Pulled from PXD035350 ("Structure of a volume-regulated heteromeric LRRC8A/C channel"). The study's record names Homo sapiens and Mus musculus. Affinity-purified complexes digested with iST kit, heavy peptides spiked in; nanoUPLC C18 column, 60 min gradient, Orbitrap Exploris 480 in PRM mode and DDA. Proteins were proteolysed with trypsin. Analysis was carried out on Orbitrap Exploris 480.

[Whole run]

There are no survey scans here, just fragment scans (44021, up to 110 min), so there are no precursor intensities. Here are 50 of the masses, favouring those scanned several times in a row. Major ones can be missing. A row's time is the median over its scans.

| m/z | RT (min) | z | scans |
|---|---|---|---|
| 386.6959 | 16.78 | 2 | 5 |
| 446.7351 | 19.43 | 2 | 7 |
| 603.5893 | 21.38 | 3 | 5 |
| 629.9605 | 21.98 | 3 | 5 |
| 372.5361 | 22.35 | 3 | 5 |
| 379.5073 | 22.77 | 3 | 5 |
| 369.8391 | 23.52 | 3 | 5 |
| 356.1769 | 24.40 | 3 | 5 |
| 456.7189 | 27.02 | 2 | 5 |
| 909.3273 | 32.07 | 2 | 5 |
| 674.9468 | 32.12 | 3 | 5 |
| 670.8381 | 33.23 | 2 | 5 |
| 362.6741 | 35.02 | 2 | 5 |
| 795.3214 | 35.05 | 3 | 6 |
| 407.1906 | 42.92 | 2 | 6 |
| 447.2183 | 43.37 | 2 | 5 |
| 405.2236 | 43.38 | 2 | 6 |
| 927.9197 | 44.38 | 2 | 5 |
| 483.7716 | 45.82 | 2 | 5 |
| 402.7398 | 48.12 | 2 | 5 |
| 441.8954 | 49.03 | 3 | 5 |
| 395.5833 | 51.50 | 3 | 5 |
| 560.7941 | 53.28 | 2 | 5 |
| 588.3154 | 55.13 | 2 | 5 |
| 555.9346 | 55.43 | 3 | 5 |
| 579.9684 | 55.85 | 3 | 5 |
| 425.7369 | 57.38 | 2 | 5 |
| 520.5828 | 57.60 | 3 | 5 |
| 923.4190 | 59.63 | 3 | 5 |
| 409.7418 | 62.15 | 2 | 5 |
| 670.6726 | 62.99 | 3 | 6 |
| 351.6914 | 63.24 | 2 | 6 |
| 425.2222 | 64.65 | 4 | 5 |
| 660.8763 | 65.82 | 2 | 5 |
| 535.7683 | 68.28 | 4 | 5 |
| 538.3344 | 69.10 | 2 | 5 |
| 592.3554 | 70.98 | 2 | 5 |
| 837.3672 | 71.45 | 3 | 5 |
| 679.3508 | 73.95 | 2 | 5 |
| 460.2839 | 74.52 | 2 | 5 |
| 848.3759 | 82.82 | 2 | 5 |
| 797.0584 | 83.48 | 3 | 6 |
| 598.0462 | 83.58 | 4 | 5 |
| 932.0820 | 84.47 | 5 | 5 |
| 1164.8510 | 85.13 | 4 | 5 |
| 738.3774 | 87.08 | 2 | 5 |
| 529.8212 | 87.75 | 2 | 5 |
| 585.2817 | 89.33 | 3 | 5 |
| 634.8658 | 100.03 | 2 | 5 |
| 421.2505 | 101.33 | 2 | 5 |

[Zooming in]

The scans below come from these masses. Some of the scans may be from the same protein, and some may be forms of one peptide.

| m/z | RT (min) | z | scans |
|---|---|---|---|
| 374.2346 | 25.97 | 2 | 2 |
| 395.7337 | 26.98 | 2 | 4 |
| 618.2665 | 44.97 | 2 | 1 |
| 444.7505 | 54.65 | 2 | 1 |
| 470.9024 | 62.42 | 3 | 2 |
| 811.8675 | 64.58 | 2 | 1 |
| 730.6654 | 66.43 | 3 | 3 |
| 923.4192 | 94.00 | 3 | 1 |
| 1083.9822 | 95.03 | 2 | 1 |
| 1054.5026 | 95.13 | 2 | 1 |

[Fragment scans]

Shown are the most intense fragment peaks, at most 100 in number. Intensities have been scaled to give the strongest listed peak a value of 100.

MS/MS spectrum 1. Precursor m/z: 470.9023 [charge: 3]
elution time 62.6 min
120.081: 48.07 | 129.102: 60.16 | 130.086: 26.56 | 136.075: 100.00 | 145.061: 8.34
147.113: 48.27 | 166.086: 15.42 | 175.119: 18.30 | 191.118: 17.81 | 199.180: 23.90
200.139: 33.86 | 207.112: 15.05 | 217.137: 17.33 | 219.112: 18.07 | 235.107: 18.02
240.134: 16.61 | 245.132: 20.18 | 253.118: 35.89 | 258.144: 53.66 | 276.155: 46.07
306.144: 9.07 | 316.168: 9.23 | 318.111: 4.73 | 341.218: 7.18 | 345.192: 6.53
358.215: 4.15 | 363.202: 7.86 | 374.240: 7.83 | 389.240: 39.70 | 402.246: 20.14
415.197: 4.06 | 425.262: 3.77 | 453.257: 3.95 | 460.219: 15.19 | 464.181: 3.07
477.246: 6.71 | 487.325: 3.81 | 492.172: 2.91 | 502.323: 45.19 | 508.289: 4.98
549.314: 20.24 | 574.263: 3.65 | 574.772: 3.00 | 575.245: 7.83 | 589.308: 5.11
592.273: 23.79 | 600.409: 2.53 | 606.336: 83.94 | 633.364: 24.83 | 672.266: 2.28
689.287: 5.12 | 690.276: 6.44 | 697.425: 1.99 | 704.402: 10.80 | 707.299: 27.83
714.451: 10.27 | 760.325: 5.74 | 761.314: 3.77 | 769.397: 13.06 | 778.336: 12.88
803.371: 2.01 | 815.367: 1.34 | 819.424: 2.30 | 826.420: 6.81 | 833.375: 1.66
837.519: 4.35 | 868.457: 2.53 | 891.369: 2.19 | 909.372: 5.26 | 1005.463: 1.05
Ion assignments:
mz,ion
120.08,F immonium
129.10,y1-H2O
130.09,y1-NH3
147.11,y1
207.11,SF-CO internal
217.14,ML-CO internal
235.11,SF internal
245.13,ML internal
258.14,y2-H2O
276.16,y2
316.17,AML internal
318.11,DAM internal
345.19,b3-H2O
358.22,MLI internal
363.20,b3
389.24,y3
460.22,b4-NH3
477.25,b4
492.17,FNDD internal
502.32,y4
574.26,b5-H2O
575.25,b5-NH3
592.27,b5
633.36,y5
689.29,b6-H2O
690.28,b6-NH3
704.40,y6
707.30,b6
760.33,b7-H2O
761.31,b7-NH3
778.34,b7
819.42,y7
891.37,b8-H2O
909.37,b8
Candidate peptides: {"KSFNDDAMLIEK": "secure, 99%"}
Source protein: Methylcrotonoyl-CoA carboxylase subunit alpha, mitochondrial (MCCC1, Q96RQ3)

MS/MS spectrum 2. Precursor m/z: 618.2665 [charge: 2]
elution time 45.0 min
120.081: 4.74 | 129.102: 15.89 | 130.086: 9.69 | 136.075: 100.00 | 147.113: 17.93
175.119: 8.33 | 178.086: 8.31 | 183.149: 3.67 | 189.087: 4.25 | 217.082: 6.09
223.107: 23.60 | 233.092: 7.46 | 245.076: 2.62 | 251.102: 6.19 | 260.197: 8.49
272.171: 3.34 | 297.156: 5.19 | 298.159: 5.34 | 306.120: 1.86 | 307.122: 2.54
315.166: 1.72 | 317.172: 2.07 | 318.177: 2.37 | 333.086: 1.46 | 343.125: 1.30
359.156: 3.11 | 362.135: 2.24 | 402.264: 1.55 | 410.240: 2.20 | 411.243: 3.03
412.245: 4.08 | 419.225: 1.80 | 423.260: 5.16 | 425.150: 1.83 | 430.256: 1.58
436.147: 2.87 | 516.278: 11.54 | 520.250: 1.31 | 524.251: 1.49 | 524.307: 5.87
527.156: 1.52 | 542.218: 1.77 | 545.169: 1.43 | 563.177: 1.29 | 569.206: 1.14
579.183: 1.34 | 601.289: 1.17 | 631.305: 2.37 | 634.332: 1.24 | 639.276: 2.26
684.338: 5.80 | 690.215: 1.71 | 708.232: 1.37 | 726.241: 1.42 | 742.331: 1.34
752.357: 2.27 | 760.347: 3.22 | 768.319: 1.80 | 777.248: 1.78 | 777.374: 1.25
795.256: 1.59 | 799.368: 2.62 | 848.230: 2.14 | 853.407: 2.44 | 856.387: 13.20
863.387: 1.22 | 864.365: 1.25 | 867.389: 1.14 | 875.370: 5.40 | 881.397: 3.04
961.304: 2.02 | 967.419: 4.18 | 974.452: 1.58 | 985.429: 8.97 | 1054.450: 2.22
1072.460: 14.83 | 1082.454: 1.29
Ion assignments:
mz,ion
129.10,y1-H2O
130.09,y1-NH3
136.08,Y immonium
147.11,y1
189.09,SE-CO internal
217.08,SE internal
223.11,a2
233.09,b2-H2O
251.10,b2
260.20,y2
333.09,GDC(cam) internal
362.14,b3-H2O
423.26,y3
425.15,C(cam)TY internal
524.31,y4
684.34,y5
795.26,b7-H2O
799.37,y6
856.39,y7
967.42,y8-H2O
985.43,y8
1054.45,y9-H2O
1072.46,y9
Candidate peptides: {"YSEGDC(cam)TYLK": "secure, 99%"}
Source protein: Methylcrotonoyl-CoA carboxylase subunit alpha, mitochondrial (MCCC1, Q96RQ3)

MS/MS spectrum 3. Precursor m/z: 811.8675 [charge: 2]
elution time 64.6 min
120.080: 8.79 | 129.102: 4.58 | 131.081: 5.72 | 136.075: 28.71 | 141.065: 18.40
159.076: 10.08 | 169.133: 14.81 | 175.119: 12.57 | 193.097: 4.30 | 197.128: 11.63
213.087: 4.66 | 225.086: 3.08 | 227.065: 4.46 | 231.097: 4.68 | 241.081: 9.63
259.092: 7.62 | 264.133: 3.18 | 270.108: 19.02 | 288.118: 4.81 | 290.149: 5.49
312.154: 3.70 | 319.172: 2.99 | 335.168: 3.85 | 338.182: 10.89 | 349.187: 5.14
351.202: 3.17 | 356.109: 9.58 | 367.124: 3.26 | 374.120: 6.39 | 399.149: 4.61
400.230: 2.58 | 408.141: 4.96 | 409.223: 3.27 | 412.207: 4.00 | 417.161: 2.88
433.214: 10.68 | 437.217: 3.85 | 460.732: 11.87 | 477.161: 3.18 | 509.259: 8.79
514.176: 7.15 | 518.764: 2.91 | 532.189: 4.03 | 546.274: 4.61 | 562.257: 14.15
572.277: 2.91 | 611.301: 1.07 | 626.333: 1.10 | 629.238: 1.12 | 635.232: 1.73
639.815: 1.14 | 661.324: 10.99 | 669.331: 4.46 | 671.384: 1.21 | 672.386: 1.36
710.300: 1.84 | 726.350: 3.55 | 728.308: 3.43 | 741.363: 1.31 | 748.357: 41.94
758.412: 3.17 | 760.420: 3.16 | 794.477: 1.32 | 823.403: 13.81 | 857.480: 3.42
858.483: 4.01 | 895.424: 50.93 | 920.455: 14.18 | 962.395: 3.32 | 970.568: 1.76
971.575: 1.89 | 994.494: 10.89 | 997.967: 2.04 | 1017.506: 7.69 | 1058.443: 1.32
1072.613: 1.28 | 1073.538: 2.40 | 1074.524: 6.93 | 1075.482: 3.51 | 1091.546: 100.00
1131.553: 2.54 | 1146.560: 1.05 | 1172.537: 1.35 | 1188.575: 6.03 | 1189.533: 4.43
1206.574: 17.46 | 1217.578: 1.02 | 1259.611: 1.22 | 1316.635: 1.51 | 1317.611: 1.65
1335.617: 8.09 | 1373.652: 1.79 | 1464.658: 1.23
Ion assignments:
mz,ion
120.08,F immonium
131.08,a2
141.07,b2-H2O
159.08,b2
169.13,PV-CO internal
175.12,y1
197.13,PV internal
213.09,DP internal
231.10,TE internal
241.08,EE-H2O internal
259.09,EE internal
270.11,b3-H2O
288.12,b3
312.15,DPV internal
319.17,y3
356.11,EED-H2O internal
374.12,EED internal
399.15,b4-H2O
417.16,b4
433.21,y4
514.18,b5-H2O
532.19,b5
546.27,y10^2
562.26,y5
629.24,b6
661.32,y6
710.30,b7-H2O
728.31,b7
748.36,y7
895.42,y8
994.49,y9
1073.54,y10-H2O
1074.52,y10-NH3
1091.55,y10
1206.57,y11
1317.61,y12-H2O
1335.62,y12
1464.66,y13
Candidate peptides: {"GTEEDPVFSVENSGR": "secure, 99%"}
Source protein: Isoform 2 of Tetratricopeptide repeat protein 17 (TTC17, Q96AE7-2)

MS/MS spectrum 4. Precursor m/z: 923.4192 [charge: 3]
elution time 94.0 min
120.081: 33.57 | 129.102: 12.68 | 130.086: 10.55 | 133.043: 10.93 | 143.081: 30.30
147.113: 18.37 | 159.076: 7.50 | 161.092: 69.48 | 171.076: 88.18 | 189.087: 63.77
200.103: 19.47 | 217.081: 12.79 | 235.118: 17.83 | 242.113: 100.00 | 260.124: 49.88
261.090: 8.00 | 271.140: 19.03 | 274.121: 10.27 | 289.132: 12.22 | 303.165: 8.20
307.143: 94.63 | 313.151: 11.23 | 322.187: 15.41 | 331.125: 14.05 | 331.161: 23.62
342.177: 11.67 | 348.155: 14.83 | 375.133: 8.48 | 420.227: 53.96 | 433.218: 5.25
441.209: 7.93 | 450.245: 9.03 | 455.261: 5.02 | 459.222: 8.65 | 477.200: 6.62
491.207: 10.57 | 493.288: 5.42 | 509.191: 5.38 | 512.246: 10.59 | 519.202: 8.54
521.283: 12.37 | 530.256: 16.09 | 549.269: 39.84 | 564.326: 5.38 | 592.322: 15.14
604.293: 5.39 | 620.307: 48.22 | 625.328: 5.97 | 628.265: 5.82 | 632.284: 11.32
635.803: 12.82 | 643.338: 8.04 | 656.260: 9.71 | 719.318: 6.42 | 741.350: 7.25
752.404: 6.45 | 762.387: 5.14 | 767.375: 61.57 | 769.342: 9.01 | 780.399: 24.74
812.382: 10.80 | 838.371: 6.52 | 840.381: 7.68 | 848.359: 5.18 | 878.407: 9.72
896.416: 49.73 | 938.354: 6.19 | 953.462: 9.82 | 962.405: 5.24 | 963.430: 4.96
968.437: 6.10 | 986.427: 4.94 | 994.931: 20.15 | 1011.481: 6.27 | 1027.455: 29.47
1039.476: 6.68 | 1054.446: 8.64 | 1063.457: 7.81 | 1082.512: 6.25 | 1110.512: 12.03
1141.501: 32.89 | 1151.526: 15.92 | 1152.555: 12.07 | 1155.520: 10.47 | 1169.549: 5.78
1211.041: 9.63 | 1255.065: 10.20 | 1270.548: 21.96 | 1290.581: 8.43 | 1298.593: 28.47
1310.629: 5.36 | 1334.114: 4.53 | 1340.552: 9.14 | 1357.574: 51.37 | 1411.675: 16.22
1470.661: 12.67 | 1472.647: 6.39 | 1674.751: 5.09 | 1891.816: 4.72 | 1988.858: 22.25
Ion assignments:
mz,ion
120.08,F immonium
129.10,y1-H2O
130.09,y1-NH3
133.04,C(cam) immonium
143.08,AA internal
147.11,y1
159.08,SA internal
161.09,a2
171.08,b2-H2O
189.09,b2
200.10,AQ internal
217.08,SE internal
235.12,HP internal
242.11,b3-H2O
260.12,b3
261.09,ME internal
271.14,AAQ internal
274.12,LC(cam) internal
289.13,y2-H2O
303.17,a4
307.14,y2
313.15,b4-H2O
322.19,AIH internal
331.13,SEN internal
331.16,b4
342.18,AAQA internal
348.16,EFA internal
375.13,ENM internal
420.23,y3
441.21,b5-H2O
450.25,QAIH internal
459.22,b5
477.20,EFAE internal
512.25,b6-H2O
519.20,PGC(cam)GF internal
530.26,b6
549.27,y4
620.31,y5
625.33,b7-H2O
632.28,PGC(cam)GFL internal
643.34,b7
741.35,b15-NH3^2
752.40,a8
762.39,b8-H2O
767.38,y6
780.40,b8
878.41,y7-H2O
896.42,y7
994.93,y17^2
1027.46,y8
1054.45,y18-H2O^2
1063.46,y18^2
1141.50,y9
1151.53,b12
1155.52,y20^2
1211.04,y21-NH3^2
1255.07,y22^2
1270.55,y10
1290.58,y23^2
1298.59,b13
1334.11,y24^2
1340.55,y11-NH3
1357.57,y11
1411.68,b14
1470.66,y12
1674.75,y14
1891.82,y16
1988.86,y17
Candidate peptides: {"TSAAQAIHPGC(cam)GFLSENMEFAELC(cam)K": "secure, 99%"}
Source protein: Methylcrotonoyl-CoA carboxylase subunit alpha, mitochondrial (MCCC1, Q96RQ3)

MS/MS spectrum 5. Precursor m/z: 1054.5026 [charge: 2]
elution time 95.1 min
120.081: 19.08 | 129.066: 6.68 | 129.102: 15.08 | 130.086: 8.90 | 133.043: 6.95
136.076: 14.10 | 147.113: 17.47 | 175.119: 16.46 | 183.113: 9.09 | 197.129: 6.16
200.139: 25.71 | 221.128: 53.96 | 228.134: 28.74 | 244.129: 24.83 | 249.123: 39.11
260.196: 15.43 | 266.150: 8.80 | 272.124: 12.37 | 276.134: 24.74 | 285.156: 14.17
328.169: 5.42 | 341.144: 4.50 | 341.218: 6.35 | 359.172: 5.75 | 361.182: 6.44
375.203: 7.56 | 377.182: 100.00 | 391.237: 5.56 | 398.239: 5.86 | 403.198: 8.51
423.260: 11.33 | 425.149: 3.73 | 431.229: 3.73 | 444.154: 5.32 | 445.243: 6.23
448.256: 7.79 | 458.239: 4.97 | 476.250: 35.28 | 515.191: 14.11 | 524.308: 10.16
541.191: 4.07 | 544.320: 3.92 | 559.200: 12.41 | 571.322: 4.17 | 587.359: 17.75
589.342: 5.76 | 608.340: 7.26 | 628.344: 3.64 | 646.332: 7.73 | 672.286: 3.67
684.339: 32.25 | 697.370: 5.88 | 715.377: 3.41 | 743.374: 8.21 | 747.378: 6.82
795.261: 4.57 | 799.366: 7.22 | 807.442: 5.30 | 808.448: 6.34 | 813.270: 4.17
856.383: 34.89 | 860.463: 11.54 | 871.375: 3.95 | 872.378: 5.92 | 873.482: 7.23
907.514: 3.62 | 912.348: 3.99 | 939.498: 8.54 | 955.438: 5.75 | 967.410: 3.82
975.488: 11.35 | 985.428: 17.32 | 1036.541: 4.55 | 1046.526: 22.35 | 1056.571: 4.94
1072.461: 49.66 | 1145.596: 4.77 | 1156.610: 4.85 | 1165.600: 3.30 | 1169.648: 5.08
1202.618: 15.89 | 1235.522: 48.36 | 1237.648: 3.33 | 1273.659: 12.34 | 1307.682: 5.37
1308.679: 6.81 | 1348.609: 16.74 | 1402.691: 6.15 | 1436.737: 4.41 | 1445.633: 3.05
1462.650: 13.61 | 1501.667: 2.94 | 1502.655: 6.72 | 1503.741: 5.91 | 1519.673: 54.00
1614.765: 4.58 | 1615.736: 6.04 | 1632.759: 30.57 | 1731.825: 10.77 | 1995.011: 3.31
Relative to scan 2, this peptide measures about 872.47 Da heavier. The peaks in common include scan 2's y2, y3, y4, y5, y6, y7, y8 and y9.
Ion assignments:
mz,ion
120.08,F immonium
129.10,y1-H2O
130.09,y1-NH3
133.04,C(cam) immonium
136.08,Y immonium
147.11,y1
200.14,QV-CO internal
221.13,a2
228.13,QV internal
249.12,b2
260.20,y2
276.13,FQ internal
285.16,LGN internal
341.22,QVL internal
359.17,b3-H2O
375.20,FQV internal
377.18,b3
398.24,QVLG internal
423.26,y3
425.15,C(cam)TY internal
448.26,a4
458.24,b4-H2O
476.25,b4
524.31,y4
571.32,b5-H2O
628.34,b6-H2O
684.34,y5
743.37,b7-NH3
799.37,y6
856.38,y7
873.48,b8
967.41,y8-H2O
985.43,y8
1036.54,b9
1072.46,y9
1235.52,y10
1348.61,y11
1445.63,y12-NH3
1462.65,y12
1501.67,y13-H2O
1502.66,y13-NH3
1519.67,y13
1615.74,y14-NH3
1632.76,y14
1731.83,y15
Candidate peptides: {"TFQVLGNLYSEGDC(cam)TYLK": "secure, 99%"}
Source protein: Methylcrotonoyl-CoA carboxylase subunit alpha, mitochondrial (MCCC1, Q96RQ3)

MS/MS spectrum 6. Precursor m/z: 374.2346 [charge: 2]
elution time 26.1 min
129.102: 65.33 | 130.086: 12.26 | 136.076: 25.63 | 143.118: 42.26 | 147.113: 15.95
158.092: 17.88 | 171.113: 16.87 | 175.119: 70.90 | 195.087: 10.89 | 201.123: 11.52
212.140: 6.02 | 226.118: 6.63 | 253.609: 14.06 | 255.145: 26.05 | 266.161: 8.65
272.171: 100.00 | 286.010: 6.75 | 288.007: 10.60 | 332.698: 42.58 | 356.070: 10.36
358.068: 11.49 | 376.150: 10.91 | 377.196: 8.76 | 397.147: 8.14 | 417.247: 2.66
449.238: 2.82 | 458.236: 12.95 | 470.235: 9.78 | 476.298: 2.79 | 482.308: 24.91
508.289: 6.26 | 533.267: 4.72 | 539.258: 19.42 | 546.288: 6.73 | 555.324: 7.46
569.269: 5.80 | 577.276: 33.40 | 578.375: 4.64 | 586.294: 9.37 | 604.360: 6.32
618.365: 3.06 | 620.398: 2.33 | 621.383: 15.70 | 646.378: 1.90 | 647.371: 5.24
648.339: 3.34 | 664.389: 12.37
Ion assignments: -
Candidate peptides: not identified

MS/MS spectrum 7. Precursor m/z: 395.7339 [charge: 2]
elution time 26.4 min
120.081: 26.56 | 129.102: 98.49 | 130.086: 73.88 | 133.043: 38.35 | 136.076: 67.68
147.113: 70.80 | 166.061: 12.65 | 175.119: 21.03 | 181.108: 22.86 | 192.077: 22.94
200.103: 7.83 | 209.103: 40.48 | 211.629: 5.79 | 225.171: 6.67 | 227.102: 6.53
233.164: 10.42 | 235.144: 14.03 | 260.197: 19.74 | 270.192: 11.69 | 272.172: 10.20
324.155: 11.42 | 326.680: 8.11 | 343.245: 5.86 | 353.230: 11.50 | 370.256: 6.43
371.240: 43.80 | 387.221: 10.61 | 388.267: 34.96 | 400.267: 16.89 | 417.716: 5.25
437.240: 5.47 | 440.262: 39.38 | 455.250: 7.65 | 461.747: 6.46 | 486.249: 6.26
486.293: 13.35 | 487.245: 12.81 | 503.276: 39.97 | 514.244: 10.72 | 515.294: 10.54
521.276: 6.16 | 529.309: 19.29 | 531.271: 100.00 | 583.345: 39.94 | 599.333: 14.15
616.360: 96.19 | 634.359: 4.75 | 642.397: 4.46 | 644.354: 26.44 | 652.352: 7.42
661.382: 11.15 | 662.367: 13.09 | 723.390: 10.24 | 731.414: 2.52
Ion assignments: -
Candidate peptides: no confident match

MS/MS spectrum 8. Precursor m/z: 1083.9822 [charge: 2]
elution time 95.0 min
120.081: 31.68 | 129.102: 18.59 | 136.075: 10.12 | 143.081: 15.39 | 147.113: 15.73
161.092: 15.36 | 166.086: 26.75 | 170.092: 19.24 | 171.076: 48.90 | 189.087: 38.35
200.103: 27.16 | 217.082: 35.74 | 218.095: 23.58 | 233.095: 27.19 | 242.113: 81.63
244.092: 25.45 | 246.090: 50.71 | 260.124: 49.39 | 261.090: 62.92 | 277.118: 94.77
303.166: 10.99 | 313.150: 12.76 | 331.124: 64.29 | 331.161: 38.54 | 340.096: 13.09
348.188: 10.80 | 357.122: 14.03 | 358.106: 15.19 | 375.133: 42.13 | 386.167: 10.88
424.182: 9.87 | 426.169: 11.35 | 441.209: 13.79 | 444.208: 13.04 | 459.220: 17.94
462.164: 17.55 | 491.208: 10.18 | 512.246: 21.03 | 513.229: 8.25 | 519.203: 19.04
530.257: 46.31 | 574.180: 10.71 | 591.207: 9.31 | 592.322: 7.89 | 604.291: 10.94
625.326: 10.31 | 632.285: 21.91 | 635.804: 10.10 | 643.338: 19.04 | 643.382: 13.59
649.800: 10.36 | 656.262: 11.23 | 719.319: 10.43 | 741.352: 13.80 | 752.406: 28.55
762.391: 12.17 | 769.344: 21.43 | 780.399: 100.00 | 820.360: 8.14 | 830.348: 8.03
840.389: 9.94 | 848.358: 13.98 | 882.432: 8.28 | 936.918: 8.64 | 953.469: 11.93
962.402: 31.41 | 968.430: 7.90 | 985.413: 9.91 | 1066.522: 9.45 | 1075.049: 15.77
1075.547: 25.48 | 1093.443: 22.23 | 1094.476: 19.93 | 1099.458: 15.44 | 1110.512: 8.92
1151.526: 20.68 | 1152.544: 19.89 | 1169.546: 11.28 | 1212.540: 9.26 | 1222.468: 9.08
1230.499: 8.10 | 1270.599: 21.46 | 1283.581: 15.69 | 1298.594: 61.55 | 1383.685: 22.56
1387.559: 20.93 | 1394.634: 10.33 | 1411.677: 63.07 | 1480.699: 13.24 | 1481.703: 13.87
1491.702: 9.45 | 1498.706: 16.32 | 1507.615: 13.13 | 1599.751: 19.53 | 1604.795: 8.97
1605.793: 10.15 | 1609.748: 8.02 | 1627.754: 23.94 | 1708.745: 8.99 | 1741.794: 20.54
Against scan 4, the neutral mass is about 601.29 Da lighter. Recurring here: scan 4's b4, b5, b6, b7, b8, b12, b13 and b14. Moved by the same mass: that scan's y6 to 166.09 (y1 here), y8 to 426.17 (y3 here), y17 to 1387.56 (y12 here).
Ion assignments:
mz,ion
120.08,F immonium
143.08,AA internal
161.09,a2
166.09,y1
171.08,b2-H2O
189.09,b2
200.10,AQ internal
217.08,SE internal
218.10,NM-CO internal
233.10,ME-CO internal
242.11,b3-H2O
244.09,EN internal
246.09,NM internal
260.12,b3
261.09,ME internal
277.12,y2-H2O
303.17,a4
313.15,b4-H2O
331.12,SEN internal
331.16,b4
357.12,ENM-H2O internal
375.13,ENM internal
426.17,y3
441.21,b5-H2O
444.21,LSEN internal
459.22,b5
462.16,SENM internal
512.25,b6-H2O
513.23,b6-NH3
519.20,PGC(cam)GF internal
530.26,b6
625.33,b7-H2O
632.29,PGC(cam)GFL internal
643.34,b7
649.80,b13^2
741.35,b15-NH3^2
752.41,a8
762.39,b8-H2O
780.40,b8
936.92,b18^2
1151.53,b12
1270.60,a13
1298.59,b13
1383.69,a14
1387.56,y12
1411.68,b14
1480.70,b15-H2O
1481.70,b15-H2O 13C
1498.71,b15
1599.75,a16
1609.75,b16-H2O
1627.75,b16
1708.75,y15
1741.79,b17
Candidate peptides: {"TSAAQAIHPGC(cam)GFLSENMEF": "secure, 99%"}
Source protein: Methylcrotonoyl-CoA carboxylase subunit alpha, mitochondrial (MCCC1, Q96RQ3)

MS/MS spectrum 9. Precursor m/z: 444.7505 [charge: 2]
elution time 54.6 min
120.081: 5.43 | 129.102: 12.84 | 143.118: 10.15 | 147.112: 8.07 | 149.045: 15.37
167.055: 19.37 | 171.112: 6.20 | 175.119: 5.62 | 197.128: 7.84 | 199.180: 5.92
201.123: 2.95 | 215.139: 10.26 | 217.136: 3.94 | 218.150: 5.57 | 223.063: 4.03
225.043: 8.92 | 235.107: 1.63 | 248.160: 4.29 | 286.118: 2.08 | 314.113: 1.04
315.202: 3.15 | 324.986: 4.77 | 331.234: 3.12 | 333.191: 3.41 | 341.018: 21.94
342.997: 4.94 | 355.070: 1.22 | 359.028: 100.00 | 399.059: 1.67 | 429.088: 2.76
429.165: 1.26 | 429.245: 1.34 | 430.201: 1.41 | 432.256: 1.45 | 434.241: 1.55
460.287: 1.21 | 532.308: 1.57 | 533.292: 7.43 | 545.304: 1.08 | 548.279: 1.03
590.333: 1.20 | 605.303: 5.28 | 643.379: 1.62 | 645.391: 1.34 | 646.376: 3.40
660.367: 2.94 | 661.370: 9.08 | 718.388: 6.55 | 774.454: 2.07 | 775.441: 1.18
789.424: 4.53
Ion assignments:
mz,ion
129.10,y1-H2O
143.12,a2
147.11,y1
171.11,b2
333.19,y2
434.24,y3
548.28,y4
605.30,y5
718.39,y6
789.42,y7
Candidate peptides: {"VALGNTWK": "probable, 90%"}
Source protein: Structural maintenance of chromosomes protein 2 (SMC2, O95347)

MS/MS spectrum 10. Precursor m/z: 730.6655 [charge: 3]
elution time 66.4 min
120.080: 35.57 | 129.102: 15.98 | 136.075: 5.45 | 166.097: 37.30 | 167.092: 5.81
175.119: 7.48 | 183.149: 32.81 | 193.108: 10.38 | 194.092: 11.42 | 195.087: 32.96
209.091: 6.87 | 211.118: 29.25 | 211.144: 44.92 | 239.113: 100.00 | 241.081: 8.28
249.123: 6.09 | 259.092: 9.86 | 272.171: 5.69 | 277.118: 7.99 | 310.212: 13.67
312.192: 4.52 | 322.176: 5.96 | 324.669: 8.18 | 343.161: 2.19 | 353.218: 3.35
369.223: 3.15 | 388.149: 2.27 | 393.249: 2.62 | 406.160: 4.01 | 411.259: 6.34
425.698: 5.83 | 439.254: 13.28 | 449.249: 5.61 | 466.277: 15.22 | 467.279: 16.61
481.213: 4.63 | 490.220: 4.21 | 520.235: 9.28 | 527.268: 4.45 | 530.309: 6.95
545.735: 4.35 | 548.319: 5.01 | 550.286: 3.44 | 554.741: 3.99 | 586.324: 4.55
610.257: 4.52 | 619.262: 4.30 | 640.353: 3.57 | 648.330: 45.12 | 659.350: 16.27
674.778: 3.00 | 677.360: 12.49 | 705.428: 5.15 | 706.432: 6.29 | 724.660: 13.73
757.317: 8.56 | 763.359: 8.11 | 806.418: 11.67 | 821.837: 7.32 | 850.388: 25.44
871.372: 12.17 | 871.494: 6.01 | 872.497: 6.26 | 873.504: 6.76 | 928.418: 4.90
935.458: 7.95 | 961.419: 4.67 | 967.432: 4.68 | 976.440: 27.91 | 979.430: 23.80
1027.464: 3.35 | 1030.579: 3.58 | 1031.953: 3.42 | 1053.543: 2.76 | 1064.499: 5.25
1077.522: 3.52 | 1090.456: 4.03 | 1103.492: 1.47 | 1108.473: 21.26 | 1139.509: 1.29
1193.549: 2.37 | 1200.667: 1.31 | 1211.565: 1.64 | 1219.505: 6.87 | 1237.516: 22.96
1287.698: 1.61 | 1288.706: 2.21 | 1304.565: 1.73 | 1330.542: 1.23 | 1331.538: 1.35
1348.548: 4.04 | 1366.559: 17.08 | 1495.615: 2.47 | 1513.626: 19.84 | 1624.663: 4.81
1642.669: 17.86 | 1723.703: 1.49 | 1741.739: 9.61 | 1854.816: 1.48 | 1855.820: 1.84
Ion assignments:
mz,ion
120.08,F immonium
183.15,PL-CO internal
211.12,a2
211.14,PL internal
239.11,b2
241.08,EE-H2O internal
249.12,EF-CO internal
259.09,EE internal
277.12,EF internal
310.21,PLV internal
312.19,TPL internal
324.67,y5^2
388.15,EFE-H2O internal
406.16,EFE internal
411.26,TPLV internal
425.70,y7^2
439.25,PLVE internal
449.25,b4
481.21,y8-H2O^2
490.22,y8^2
520.24,y4
530.31,b5-H2O
545.74,y9-H2O^2
548.32,b5
554.74,y9^2
586.32,PLVEF internal
610.26,y10-H2O^2
619.26,y10^2
648.33,y5
659.35,b6-H2O
674.78,y11-H2O^2
677.36,b6
724.66,precursor-H2O^3
757.32,y12^2
763.36,y6
806.42,b7-H2O
821.84,y13^2
850.39,y7
871.37,y14^2
935.46,b8-H2O
961.42,y8-H2O
967.43,y16-H2O^2
976.44,y16^2
979.43,y8
1064.50,b9-H2O
1090.46,y9-H2O
1108.47,y9
1193.55,b10-H2O
1211.57,b10
1219.51,y10-H2O
1237.52,y10
1348.55,y11-H2O
1366.56,y11
1495.62,y12-H2O
1513.63,y12
1624.66,y13-H2O
1642.67,y13
1741.74,y14
1854.82,y15
1855.82,y15 13C
Candidate peptides: {"HTPLVEFEEEESDKRESE": "secure, 99%"}
Source protein: Methylcrotonoyl-CoA carboxylase subunit alpha, mitochondrial (MCCC1, Q96RQ3)

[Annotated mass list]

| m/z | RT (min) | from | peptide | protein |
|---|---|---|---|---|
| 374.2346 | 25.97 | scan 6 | unknown | - |
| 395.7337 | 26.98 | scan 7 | unknown | - |
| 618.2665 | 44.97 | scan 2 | YSEGDC(cam)TYLK | MCCC1 |
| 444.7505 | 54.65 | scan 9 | VALGNTWK | SMC2 |
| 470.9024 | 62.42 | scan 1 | KSFNDDAMLIEK | MCCC1 |
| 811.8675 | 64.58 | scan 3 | GTEEDPVFSVENSGR | TTC17 |
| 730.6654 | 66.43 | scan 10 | HTPLVEFEEEESDKRESE | MCCC1 |
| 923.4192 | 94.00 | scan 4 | TSAAQAIHPGC(cam)GFLSENMEFAELC(cam)K | MCCC1 |
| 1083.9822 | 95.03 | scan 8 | TSAAQAIHPGC(cam)GFLSENMEF | MCCC1 |
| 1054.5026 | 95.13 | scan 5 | TFQVLGNLYSEGDC(cam)TYLK | MCCC1 |

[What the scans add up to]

- Scans 1, 2, 4, 5, 8 and 10: 6 peptides of Methylcrotonoyl-CoA carboxylase subunit alpha, mitochondrial (MCCC1, Q96RQ3). These scans cover residues 119-143, 237-248, 582-599 and 708-725 of its 725 residues.